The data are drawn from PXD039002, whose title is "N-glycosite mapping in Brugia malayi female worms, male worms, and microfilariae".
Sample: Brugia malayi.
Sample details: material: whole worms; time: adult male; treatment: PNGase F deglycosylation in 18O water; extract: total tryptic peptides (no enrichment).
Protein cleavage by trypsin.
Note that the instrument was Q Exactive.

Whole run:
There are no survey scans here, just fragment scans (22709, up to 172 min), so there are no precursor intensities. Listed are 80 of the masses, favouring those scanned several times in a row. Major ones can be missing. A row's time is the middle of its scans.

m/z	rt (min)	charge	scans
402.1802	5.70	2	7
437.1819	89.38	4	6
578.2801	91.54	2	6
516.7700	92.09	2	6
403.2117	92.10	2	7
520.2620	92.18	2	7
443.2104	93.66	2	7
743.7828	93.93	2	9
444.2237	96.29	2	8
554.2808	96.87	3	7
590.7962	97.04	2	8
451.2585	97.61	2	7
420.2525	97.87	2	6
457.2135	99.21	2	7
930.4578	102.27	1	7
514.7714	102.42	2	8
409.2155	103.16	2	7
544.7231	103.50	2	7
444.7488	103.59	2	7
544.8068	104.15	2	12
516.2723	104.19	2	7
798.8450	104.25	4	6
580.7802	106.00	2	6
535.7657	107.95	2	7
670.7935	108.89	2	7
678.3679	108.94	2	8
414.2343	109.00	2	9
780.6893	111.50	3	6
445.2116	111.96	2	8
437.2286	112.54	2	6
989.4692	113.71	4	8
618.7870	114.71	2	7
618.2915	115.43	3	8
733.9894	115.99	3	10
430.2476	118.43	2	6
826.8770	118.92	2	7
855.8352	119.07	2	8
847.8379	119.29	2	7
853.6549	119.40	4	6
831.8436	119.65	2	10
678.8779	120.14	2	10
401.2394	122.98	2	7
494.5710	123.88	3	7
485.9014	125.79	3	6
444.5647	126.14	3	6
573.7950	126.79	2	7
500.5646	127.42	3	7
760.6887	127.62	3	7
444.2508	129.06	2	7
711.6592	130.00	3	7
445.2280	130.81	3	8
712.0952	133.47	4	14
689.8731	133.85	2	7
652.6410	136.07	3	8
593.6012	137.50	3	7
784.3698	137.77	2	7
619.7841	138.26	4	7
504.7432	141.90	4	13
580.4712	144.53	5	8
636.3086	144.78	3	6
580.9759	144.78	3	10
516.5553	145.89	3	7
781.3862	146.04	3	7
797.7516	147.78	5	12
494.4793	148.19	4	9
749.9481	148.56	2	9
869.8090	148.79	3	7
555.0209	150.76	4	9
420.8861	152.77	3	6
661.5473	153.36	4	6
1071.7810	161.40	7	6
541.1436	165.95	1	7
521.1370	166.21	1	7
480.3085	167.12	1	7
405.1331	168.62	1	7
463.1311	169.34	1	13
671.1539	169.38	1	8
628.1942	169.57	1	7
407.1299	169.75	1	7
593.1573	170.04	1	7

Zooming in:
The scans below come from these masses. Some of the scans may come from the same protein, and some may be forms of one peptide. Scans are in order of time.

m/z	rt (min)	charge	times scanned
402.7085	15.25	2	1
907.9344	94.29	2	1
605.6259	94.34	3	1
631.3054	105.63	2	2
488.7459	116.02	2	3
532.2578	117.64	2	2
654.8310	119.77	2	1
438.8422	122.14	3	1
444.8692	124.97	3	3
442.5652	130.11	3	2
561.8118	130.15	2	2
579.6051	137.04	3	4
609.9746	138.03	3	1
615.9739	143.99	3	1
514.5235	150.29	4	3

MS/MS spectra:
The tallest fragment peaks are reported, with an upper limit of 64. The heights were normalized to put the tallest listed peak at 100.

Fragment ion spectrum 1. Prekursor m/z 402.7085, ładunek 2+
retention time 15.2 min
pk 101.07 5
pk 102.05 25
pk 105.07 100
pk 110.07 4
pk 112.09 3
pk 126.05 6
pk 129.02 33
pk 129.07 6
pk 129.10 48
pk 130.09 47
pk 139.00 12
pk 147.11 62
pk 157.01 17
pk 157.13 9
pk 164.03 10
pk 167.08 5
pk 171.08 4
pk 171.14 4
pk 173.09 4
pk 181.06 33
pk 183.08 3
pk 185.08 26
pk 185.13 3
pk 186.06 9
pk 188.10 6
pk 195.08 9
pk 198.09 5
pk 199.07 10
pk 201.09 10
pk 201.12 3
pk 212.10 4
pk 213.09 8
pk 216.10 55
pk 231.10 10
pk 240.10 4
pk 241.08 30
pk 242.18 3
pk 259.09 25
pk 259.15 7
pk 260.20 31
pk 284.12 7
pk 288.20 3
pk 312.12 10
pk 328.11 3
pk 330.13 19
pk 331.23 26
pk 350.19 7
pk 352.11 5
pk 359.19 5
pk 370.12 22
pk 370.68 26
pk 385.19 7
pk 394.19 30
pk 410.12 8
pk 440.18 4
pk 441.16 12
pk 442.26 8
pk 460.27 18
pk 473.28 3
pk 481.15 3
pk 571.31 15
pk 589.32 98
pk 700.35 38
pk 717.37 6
Fragment assignments:
  101.07 immonium Q
  102.05 immonium E
  129.10 y1-H2O
  130.09 y1-NH3
  147.11 y1
  157.13 AL-CO internal
  173.09 EA-CO internal
  183.08 EA-H2O internal
  185.13 AL internal
  188.10 a2
  198.09 b2-H2O
  199.07 b2-NH3
  201.09 EA internal
  216.10 b2
  231.10 EE-CO internal
  241.08 EE-H2O internal
  242.18 y2-H2O
  259.09 EE internal
  260.20 y2
  312.12 EEA-H2O internal
  328.11 b3-NH3
  330.13 EEA internal
  331.23 y3
  350.19 y6-H2O²⁺
  359.19 y6²⁺
  394.19 parent-NH3²⁺
  442.26 y4-H2O
  460.27 y4
  571.31 y5-H2O
  589.32 y5
  700.35 y6-NH3
  717.37 y6
ID: SQEEALK (high, 99%)

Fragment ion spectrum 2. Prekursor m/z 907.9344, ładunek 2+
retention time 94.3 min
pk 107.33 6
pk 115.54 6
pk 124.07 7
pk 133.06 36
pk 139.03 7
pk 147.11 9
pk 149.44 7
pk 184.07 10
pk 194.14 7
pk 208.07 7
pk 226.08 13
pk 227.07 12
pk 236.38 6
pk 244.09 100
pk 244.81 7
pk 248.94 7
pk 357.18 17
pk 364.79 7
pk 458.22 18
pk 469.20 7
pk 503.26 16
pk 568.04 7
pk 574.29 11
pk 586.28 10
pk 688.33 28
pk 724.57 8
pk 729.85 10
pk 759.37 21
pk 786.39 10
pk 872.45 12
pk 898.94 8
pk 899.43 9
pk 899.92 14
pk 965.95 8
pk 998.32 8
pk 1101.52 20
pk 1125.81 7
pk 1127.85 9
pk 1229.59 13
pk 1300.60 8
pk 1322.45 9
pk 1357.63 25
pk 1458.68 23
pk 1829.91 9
Fragment assignments:
  147.11 y1
  226.08 b2-H2O
  227.07 b2-NH3
  244.09 b2
  357.18 b3
  458.22 b4
  503.26 y4
  574.29 y5
  586.28 b6
  688.33 y6
  729.85 y14²⁺
  759.37 y7
  786.39 y15²⁺
  872.45 y8
  899.43 parent-NH3²⁺
  899.92 parent-NH3²⁺ M+1
  1101.52 y10
  1229.59 y11
  1357.63 y13
  1458.68 y14
ID: DQITGAQNDLANANNQK (high, 99%)

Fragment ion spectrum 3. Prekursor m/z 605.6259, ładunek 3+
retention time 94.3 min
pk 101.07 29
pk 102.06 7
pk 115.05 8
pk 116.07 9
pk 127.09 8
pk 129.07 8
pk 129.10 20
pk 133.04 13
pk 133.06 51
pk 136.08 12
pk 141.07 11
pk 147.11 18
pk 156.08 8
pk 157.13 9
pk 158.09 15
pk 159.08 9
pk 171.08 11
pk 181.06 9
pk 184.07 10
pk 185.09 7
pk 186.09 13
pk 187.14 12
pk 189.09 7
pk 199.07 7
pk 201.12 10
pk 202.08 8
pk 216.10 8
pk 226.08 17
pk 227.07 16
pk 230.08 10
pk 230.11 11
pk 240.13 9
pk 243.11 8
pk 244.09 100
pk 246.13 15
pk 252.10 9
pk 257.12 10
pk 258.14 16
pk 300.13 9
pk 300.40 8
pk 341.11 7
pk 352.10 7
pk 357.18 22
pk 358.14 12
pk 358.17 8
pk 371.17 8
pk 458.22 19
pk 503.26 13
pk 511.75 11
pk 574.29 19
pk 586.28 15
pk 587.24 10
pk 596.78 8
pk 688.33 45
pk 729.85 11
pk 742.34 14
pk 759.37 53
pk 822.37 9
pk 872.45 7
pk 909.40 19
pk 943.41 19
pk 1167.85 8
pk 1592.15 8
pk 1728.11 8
The same neutral mass as scan 2, at another charge and at about the same time. Recurring here: scan 2's b6, y1, y4, y5, y6, y7, y8 and y14²⁺.
Fragment assignments:
  101.07 immonium Q
  129.07 GA internal
  129.10 y1-H2O
  141.07 TG-H2O internal
  147.11 y1
  158.09 AN-CO internal
  159.08 TG internal
  186.09 AN internal
  202.08 ND-CO internal
  216.10 a2
  226.08 b2-H2O
  227.07 b2-NH3
  230.08 ND internal
  230.11 TGA internal
  243.11 QN internal
  244.09 b2
  257.12 GAQ internal
  258.14 y2-NH3
  300.13 NAN internal
  357.18 b3
  358.14 QND internal
  358.17 TGAQ internal
  371.17 GAQN internal
  458.22 b4
  503.26 y4
  574.29 y5
  586.28 b6
  688.33 y6
  729.85 y14²⁺
  742.34 y7-NH3
  759.37 y7
  872.45 y8
  943.41 b9
ID: DQITGAQNDLANANNQK (high, 99%)

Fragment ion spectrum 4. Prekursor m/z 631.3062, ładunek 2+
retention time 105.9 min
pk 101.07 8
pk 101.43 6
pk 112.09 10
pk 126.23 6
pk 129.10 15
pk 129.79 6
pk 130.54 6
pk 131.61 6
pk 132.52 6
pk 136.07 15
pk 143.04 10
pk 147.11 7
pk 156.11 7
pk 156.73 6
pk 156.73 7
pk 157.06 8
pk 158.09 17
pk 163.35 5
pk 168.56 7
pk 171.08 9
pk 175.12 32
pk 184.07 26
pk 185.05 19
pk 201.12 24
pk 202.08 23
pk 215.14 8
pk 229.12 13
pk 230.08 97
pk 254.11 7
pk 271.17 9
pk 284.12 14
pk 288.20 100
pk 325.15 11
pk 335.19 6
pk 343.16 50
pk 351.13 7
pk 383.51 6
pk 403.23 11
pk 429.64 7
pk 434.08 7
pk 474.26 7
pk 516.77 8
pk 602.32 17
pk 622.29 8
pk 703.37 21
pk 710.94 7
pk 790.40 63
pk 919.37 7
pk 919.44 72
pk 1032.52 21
Fragment assignments:
  101.07 immonium Q
  112.09 immonium R-NH3
  158.09 y1-NH3
  175.12 y1
  201.12 DL-CO internal
  202.08 a2
  229.12 DL internal
  230.08 b2
  271.17 y2-NH3
  288.20 y2
  325.15 b3-H2O
  343.16 b3
  403.23 y3
  474.26 y4
  516.77 y9²⁺
  602.32 y5
  622.29 parent-H2O²⁺
  703.37 y6
  790.40 y7
  919.44 y8
  1032.52 y9
ID: NDLESTQADLR (high, 99%)

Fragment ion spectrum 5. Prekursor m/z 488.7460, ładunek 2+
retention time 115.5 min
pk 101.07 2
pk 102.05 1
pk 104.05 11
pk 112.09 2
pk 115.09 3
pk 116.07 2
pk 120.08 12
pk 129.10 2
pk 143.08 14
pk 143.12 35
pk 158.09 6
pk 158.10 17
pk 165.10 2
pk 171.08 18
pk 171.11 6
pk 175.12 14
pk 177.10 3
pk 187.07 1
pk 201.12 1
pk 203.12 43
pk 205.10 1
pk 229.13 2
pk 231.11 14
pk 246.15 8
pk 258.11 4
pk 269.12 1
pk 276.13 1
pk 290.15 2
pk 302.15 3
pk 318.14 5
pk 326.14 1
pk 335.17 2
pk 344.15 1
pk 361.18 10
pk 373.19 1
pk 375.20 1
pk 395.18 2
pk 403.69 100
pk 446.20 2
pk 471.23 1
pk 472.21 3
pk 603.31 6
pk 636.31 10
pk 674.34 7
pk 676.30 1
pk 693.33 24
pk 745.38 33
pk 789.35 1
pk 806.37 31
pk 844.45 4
Fragment assignments:
  102.05 immonium E
  104.05 immonium M
  112.09 immonium R-NH3
  158.09 y1-NH3
  175.12 y1
  203.12 a2
  229.13 y2-NH3
  231.11 b2
  246.15 y2
  258.11 AAD internal
  302.15 b3
  373.19 b4
  375.20 y3
  603.31 y5
  674.34 y6
  745.38 y7
  844.45 y8
ID: MVAADLEAR selected as M+1 (fairly high, 90%)

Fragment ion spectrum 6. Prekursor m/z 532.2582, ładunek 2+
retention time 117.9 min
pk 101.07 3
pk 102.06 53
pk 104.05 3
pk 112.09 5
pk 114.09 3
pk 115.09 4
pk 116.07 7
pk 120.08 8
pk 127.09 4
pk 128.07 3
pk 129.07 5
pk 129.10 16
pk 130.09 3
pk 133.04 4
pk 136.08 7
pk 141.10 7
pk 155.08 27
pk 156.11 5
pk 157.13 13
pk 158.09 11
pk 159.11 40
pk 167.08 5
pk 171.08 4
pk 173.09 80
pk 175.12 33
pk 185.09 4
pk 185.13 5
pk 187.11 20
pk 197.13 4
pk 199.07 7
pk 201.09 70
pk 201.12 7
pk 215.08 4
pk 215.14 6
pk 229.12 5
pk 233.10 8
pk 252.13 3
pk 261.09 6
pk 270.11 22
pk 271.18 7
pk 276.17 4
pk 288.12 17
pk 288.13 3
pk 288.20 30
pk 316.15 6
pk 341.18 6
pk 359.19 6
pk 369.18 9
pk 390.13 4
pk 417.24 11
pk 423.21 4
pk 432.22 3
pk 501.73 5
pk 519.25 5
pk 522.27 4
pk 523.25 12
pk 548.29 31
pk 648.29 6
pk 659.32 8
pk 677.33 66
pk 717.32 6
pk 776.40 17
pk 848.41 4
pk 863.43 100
Fragment assignments:
  102.06 immonium E
  104.05 immonium M
  112.09 immonium R-NH3
  158.09 y1-NH3
  159.11 SV-CO internal
  173.09 a2
  175.12 y1
  187.11 SV internal
  201.09 b2
  201.12 VE-CO internal
  229.12 VE internal
  233.10 EM-CO internal
  261.09 EM internal
  270.11 b3-H2O
  271.18 y2-NH3
  288.12 b3
  288.20 y2
  316.15 ESV internal
  369.18 b4-H2O
  390.13 EME internal
  417.24 y3
  423.21 y7-H2O²⁺
  432.22 y7²⁺
  523.25 parent-H2O²⁺
  548.29 y4
  659.32 y5-H2O
  677.33 y5
  776.40 y6
  863.43 y7
ID: AESVEMELR (high, 99%)

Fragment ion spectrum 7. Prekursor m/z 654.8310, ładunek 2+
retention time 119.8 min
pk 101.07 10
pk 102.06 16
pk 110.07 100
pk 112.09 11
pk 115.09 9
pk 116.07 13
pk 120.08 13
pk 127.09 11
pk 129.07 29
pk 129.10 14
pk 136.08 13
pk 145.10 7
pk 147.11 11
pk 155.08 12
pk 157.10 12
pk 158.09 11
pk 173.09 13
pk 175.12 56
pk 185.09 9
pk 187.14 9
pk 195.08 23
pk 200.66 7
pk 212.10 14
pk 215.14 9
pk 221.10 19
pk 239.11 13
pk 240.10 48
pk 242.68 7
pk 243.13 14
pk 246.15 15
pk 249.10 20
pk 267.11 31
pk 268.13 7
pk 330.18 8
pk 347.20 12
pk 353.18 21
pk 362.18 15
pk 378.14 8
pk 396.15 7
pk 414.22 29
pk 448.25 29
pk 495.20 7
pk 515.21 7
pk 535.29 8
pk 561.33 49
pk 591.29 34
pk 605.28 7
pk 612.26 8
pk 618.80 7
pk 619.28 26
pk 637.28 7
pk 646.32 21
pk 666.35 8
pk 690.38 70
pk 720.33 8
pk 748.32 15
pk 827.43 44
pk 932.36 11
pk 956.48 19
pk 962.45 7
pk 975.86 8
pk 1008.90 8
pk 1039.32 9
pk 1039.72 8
Fragment assignments:
  101.07 immonium Q
  102.06 immonium E
  110.07 immonium H
  112.09 immonium R-NH3
  145.10 TA-CO internal
  155.08 TA-H2O internal
  158.09 y1-NH3
  173.09 TA internal
  175.12 y1
  187.14 LT-CO internal
  212.10 a2
  215.14 LT internal
  239.11 EH-CO internal
  240.10 b2
  243.13 LE internal
  246.15 y2
  249.10 EH-H2O internal
  267.11 EH internal
  330.18 y3-NH3
  347.20 y3
  353.18 b3
  378.14 EHE-H2O internal
  396.15 EHE internal
  414.22 y7²⁺
  448.25 y4
  561.33 y5
  591.29 a5
  619.28 b5
  646.32 parent-NH3²⁺
  690.38 y6
  720.33 a6
  748.32 b6
  827.43 y7
  956.48 y8
  962.45 b8
ID: (-17.03)-QQLEHELTTAR (high, 99%)

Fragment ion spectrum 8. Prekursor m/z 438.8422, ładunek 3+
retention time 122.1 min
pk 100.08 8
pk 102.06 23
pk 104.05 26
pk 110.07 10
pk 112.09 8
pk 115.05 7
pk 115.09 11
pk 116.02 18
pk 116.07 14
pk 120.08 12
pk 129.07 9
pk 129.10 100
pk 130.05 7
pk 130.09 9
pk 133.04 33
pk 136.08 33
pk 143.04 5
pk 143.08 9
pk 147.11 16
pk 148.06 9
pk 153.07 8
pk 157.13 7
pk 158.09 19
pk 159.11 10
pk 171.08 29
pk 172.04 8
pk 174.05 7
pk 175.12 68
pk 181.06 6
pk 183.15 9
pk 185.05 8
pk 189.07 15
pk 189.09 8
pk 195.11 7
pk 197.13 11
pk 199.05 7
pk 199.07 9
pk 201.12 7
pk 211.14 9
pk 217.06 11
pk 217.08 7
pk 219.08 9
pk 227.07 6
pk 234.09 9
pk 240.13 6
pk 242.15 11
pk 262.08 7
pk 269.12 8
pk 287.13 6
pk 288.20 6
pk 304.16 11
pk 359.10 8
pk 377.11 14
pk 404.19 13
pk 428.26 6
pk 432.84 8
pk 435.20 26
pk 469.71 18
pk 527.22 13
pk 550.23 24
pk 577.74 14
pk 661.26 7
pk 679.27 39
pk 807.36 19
Fragment assignments:
  102.06 immonium E
  104.05 immonium M
  112.09 immonium R-NH3
  133.04 a1
  158.09 y1-NH3
  175.12 y1
  189.09 TD-CO internal
  199.07 TD-H2O internal
  217.08 TD internal
  234.09 a2
  262.08 b2
  287.13 y2-NH3
  304.16 y2
  359.10 b3-H2O
  377.11 b3
  404.19 y6²⁺
  432.84 parent-H2O³⁺
  435.20 y3
  469.71 y7²⁺
  527.22 y8²⁺
  550.23 y4
  577.74 y9²⁺
  661.26 y5-H2O
  679.27 y5
  807.36 y6
ID: C(+57.02)TDMKEDMER (high, 99%)

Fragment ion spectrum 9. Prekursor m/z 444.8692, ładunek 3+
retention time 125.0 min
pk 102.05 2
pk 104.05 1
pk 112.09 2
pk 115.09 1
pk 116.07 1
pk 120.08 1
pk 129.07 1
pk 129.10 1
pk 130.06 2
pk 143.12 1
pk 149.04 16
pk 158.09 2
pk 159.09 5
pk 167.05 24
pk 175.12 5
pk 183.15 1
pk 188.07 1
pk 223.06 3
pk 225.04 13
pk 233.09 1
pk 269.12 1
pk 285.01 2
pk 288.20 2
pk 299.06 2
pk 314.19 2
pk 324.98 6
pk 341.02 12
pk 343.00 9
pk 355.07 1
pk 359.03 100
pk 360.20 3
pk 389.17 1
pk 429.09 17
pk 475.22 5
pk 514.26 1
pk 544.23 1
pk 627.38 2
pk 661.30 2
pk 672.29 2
Fragment assignments:
  102.05 a1
  112.09 immonium R-NH3
  158.09 y1-NH3
  159.09 immonium W
  175.12 y1
  269.12 b2-NH3
  360.20 y3
  475.22 y4
  544.23 b4
  661.30 y5
  672.29 b5
ID: EREEQWDANR (fairly high, 90%)

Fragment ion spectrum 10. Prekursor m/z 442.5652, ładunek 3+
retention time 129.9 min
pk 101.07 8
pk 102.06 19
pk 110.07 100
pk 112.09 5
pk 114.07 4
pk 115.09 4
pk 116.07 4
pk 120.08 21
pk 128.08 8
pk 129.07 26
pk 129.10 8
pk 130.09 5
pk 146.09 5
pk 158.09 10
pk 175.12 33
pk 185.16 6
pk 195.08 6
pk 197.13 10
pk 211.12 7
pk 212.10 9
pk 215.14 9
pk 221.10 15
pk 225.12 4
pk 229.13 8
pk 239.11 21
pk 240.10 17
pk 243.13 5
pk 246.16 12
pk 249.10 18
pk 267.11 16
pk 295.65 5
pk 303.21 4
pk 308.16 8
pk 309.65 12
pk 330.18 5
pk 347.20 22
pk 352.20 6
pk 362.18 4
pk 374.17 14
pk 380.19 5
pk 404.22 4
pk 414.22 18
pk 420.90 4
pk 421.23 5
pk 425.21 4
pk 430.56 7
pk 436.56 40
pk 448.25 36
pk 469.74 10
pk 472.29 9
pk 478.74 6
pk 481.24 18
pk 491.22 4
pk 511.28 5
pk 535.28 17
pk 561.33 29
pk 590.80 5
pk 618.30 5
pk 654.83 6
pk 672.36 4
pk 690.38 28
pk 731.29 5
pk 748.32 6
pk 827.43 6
Against scan 7, the neutral mass is about 17.03 Da heavier. Recurring here: that scan's y1, y2, y3, y4, y5, y6, y7 and y7²⁺.
Fragment assignments:
  101.07 a1
  102.06 immonium E
  110.07 immonium H
  112.09 immonium R-NH3
  158.09 y1-NH3
  175.12 y1
  197.13 LT-H2O internal
  215.14 LT internal
  225.12 LE-H2O internal
  229.13 a2
  239.11 b2-H2O
  240.10 b2-NH3
  243.13 LE internal
  246.16 y2
  249.10 EH-H2O internal
  267.11 EH internal
  309.65 b5-H2O²⁺
  330.18 y3-NH3
  347.20 y3
  352.20 b3-H2O
  362.18 LEH-H2O internal
  374.17 b6-H2O²⁺
  380.19 LEH internal
  414.22 y7²⁺
  436.56 parent-H2O³⁺
  448.25 y4
  469.74 y8-H2O²⁺
  478.74 y8²⁺
  481.24 b4-H2O
  535.28 y9²⁺
  561.33 y5
  590.80 y10-NH3²⁺
  618.30 b5-H2O
  672.36 y6-H2O
  690.38 y6
  748.32 b6-NH3
  827.43 y7
ID: QQLEHELTTAR (high, 99%)

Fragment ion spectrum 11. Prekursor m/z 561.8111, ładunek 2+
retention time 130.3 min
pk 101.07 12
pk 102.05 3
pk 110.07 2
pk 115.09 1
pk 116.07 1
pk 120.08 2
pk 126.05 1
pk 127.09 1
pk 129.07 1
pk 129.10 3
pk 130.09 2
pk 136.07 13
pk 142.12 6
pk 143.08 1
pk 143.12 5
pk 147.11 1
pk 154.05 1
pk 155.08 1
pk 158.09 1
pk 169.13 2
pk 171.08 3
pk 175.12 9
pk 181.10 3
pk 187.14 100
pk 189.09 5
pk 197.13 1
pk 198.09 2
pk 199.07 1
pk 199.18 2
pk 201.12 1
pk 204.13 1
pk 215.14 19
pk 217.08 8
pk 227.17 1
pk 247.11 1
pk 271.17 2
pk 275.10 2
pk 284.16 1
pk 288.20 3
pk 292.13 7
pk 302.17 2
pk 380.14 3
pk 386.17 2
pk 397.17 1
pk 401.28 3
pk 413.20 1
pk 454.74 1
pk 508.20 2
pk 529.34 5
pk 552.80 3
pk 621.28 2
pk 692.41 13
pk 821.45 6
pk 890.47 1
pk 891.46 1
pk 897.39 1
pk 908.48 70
Fragment assignments:
  101.07 immonium Q
  102.05 immonium E
  136.07 immonium Y
  158.09 y1-NH3
  175.12 y1
  187.14 a2
  189.09 SE-CO internal
  197.13 b2-H2O
  199.07 SE-H2O internal
  199.18 IL-CO internal
  201.12 IS internal
  215.14 b2
  217.08 SE internal
  227.17 IL internal
  271.17 y2-NH3
  284.16 b3-H2O
  288.20 y2
  292.13 YQ internal
  302.17 b3
  380.14 SEY internal
  401.28 y3
  413.20 b4-H2O
  454.74 y7²⁺
  508.20 SEYQ internal
  529.34 y4
  552.80 parent-H2O²⁺
  692.41 y5
  821.45 y6
  890.47 y7-H2O
  891.46 y7-NH3
  908.48 y7
ID: TISEYQILR (high, 99%)

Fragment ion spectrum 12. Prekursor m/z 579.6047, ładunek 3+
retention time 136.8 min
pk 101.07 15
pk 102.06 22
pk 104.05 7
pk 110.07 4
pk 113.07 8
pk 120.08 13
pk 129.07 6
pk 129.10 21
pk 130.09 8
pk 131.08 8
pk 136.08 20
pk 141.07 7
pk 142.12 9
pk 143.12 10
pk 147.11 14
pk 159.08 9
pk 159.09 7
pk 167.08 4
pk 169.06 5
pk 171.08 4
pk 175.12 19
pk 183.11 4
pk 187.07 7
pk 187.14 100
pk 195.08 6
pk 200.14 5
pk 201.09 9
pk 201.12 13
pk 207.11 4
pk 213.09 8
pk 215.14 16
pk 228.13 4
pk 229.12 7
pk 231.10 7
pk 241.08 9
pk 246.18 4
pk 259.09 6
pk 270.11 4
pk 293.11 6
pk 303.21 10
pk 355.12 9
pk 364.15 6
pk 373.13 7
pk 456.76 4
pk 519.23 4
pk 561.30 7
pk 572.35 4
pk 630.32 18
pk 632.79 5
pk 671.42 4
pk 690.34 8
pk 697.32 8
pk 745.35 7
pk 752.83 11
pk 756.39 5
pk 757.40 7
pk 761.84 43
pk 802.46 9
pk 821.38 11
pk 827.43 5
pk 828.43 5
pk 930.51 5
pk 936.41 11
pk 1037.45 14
Fragment assignments:
  102.06 immonium E
  104.05 immonium M
  175.12 y1
  187.14 a2
  200.14 NL-CO internal
  215.14 b2
  228.13 NL internal
  231.10 EE-CO internal
  241.08 EE-H2O internal
  259.09 EE internal
  303.21 y2
  355.12 EEN-H2O internal
  373.13 EEN internal
  519.23 y8²⁺
  561.30 y4
  632.79 y10²⁺
  690.34 y5
  697.32 y11²⁺
  752.83 y12-H2O²⁺
  761.84 y12²⁺
  821.38 y6
  936.41 y7
  1037.45 y8
ID: TIEENLTDMEEEKR (high, 99%)

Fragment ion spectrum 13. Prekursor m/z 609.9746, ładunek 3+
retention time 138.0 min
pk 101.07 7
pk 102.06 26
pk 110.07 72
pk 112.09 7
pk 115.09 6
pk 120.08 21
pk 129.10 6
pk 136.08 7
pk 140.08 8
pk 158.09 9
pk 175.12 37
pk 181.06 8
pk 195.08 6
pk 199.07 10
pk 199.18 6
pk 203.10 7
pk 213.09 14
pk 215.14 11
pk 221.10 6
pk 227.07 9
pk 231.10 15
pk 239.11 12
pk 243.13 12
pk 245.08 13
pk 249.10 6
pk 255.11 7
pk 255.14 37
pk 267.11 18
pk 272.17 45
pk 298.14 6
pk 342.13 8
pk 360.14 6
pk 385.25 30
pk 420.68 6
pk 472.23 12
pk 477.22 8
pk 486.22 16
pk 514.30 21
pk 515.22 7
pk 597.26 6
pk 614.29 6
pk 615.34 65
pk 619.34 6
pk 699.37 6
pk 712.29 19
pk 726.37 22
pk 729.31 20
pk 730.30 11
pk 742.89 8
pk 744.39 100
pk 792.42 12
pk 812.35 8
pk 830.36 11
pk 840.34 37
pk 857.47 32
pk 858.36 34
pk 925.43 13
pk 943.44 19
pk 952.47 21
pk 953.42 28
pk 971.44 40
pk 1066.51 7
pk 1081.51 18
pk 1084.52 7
Fragment assignments:
  101.07 immonium Q
  102.06 a1
  112.09 immonium R-NH3
  158.09 y1-NH3
  175.12 y1
  203.10 ET-CO internal
  213.09 ET-H2O internal
  215.14 IE-CO internal
  227.07 b2-H2O
  231.10 ET internal
  243.13 IE internal
  245.08 b2
  255.14 y2-NH3
  272.17 y2
  342.13 ETE-H2O internal
  360.14 ETE internal
  385.25 y3
  420.68 b7-H2O²⁺
  477.22 b8-H2O²⁺
  486.22 b8²⁺
  514.30 y4
  515.22 DRDQ internal
  597.26 b5-H2O
  615.34 y5
  712.29 b6-H2O
  726.37 y6-H2O
  730.30 b6
  742.89 y12²⁺
  744.39 y6
  792.42 y13²⁺
  830.36 a7
  840.34 b7-H2O
  857.47 y7
  858.36 b7
  943.44 a8
  953.42 b8-H2O
  971.44 b8
  1066.51 b9-H2O
  1084.52 b9
ID: EDVDRDQLIETEIPR (high, 99%)

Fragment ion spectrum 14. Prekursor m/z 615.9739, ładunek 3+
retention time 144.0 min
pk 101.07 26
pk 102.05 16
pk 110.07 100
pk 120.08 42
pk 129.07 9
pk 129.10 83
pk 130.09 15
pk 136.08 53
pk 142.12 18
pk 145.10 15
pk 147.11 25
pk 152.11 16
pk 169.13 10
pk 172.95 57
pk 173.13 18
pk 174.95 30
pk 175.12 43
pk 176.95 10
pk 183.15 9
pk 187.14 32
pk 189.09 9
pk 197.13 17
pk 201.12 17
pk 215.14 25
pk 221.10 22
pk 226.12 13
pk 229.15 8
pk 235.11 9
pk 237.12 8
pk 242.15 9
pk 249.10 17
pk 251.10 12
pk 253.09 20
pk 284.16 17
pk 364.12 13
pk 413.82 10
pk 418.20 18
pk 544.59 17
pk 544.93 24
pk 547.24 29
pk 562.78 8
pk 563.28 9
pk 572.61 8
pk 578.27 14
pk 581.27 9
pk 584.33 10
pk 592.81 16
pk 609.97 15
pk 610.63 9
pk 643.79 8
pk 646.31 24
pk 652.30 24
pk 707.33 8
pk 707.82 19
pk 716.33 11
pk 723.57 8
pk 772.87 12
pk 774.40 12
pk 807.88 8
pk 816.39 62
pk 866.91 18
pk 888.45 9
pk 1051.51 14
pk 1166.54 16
Fragment assignments:
  101.07 immonium Q
  102.05 immonium E
  110.07 immonium H
  136.08 immonium Y
  173.13 SL-CO internal
  175.12 y1
  187.14 a2
  189.09 TS internal
  197.13 b2-H2O
  201.12 SL internal
  215.14 b2
  242.15 LQ internal
  253.09 HD internal
  284.16 b3-H2O
  418.20 y3
  544.59 y13³⁺
  544.93 y13³⁺ M+1
  547.24 y4
  578.27 y14³⁺
  609.97 parent-H2O³⁺
  643.79 y10-NH3²⁺
  646.31 y5
  652.30 y10²⁺
  707.33 y11-H2O²⁺
  707.82 y11-NH3²⁺
  716.33 y11²⁺
  772.87 y12²⁺
  774.40 y6
  807.88 y13-NH3²⁺
  816.39 y13²⁺
  866.91 y14²⁺
  888.45 y7
  1051.51 y8
  1166.54 y9
ID: LTSLQHDYNKVENER (high, 99%)

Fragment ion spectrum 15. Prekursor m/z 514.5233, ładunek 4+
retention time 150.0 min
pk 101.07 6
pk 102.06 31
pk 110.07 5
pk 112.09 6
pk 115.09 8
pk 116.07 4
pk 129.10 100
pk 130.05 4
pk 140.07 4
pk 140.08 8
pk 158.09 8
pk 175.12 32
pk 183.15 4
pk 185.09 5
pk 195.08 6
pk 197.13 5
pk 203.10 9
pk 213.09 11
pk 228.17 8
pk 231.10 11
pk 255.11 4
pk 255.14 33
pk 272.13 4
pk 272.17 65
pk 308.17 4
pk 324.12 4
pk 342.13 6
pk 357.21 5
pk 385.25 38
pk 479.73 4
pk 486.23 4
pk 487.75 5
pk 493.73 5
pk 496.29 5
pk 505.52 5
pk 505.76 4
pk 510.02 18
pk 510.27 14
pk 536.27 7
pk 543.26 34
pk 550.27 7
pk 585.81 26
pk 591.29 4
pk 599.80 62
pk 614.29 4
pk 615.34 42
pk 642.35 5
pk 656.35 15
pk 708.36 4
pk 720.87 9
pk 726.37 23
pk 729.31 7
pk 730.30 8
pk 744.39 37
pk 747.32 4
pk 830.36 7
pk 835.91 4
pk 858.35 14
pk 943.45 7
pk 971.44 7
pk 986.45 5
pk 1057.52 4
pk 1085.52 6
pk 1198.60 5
Relative to scan 13, this peptide measures about 227.16 Da heavier. Recurring here: that scan's y1, y2, y3, y5 and y6. Moved by the same mass, divided by the ion's charge: scan 13's b7 to 1085.52 (b9 here), b8 to 1198.60 (b10 here), b8²⁺ to 599.80 (b10²⁺ here).
Fragment assignments:
  101.07 immonium Q
  102.06 immonium E
  112.09 immonium R-NH3
  158.09 y1-NH3
  175.12 y1
  203.10 ET-CO internal
  213.09 ET-H2O internal
  228.17 b2
  231.10 ET internal
  255.14 y2-NH3
  272.13 DR internal
  272.17 y2
  308.17 y5²⁺
  357.21 b3
  385.25 y3
  486.23 DVDR internal
  496.29 y4-H2O
  510.02 parent-H2O⁴⁺
  510.27 parent-NH3⁴⁺
  543.26 b9²⁺
  591.29 b10-NH3²⁺
  599.80 b10²⁺
  615.34 y5
  656.35 b11²⁺
  720.87 b12²⁺
  726.37 y6-H2O
  744.39 y6
  835.91 b14²⁺
  1057.52 a9
  1085.52 b9
  1198.60 b10
ID: VKEDVDRDQLIETEIPR (high, 99%)

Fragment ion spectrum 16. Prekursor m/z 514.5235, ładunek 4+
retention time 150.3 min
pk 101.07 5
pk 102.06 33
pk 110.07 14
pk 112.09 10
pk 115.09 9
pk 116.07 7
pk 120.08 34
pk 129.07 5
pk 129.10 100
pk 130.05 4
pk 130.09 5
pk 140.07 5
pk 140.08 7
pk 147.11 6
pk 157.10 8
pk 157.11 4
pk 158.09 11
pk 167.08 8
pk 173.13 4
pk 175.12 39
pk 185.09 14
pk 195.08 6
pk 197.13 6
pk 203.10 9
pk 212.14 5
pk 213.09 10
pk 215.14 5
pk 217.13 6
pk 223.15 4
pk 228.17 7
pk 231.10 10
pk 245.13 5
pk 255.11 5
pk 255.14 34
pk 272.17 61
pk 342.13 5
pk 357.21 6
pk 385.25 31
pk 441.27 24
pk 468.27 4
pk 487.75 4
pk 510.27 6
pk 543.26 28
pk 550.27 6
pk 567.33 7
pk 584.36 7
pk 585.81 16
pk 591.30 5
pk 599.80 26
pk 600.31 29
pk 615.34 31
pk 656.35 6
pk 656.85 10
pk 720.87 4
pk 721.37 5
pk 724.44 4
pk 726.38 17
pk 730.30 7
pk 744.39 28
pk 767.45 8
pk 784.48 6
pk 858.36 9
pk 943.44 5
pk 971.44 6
The same precursor as scan 15 and at about the same time. Shared peaks include scan 15's b10²⁺, b11²⁺, b12²⁺, y1, y2, y3, y5 and y6.
Fragment assignments:
  101.07 immonium Q
  102.06 immonium E
  112.09 immonium R-NH3
  157.11 y1-H2O
  158.09 y1-NH3
  175.12 y1
  228.17 b2
  255.14 y2-NH3
  272.17 y2
  357.21 b3
  385.25 y3
  510.27 parent-NH3⁴⁺
  543.26 b9²⁺
  591.30 b10-NH3²⁺
  599.80 b10²⁺
  600.31 b10²⁺ M+1
  615.34 y5
  656.35 b11²⁺
  720.87 b12²⁺
  721.37 b12²⁺ M+1
  726.38 y6-H2O
  744.39 y6
ID: VKEDVDRDQLIETEIPR (high, 99%)

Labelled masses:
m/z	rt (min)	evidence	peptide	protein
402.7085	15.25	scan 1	SQEEALK	Bma-lfi-1.2
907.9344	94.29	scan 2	DQITGAQNDLANANNQK	Bma-lfi-1.2
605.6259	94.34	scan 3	DQITGAQNDLANANNQK	Bma-lfi-1.2
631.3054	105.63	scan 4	NDLESTQADLR	Bma-lfi-1.2
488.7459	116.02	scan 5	MVAADLEAR selected as M+1	Bma-lfi-1.2
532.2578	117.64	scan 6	AESVEMELR	Bma-lfi-1.2
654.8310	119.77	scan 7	(-17.03)-QQLEHELTTAR	Bma-lfi-1.2
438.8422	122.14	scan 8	C(+57.02)TDMKEDMER	Bma-lfi-1.2
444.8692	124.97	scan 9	EREEQWDANR	Bma-lfi-1.2
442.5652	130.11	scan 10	QQLEHELTTAR	Bma-lfi-1.2
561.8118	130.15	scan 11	TISEYQILR	Bma-lfi-1.2
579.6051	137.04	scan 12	TIEENLTDMEEEKR	Bma-lfi-1.2
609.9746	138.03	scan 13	EDVDRDQLIETEIPR	Bma-lfi-1.2
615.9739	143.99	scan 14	LTSLQHDYNKVENER	Bma-lfi-1.2
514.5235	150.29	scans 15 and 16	VKEDVDRDQLIETEIPR	Bma-lfi-1.2

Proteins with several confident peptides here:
- Scans 1, 2, 3, 4, 5, 6, 7, 8, 9, 10, 11, 12, 13, 14, 15 and 16: 13 peptides of Major antigen (Bma-lfi-1.2, A0A4E9EQ38). These scans cover residues 1456-1470, 1493-1509, 1589-1602, 1617-1623, 1636-1644, 1662-1672, 1676-1685, 1734-1743, 1751-1759 and 1768-1804 of its 2163 residues.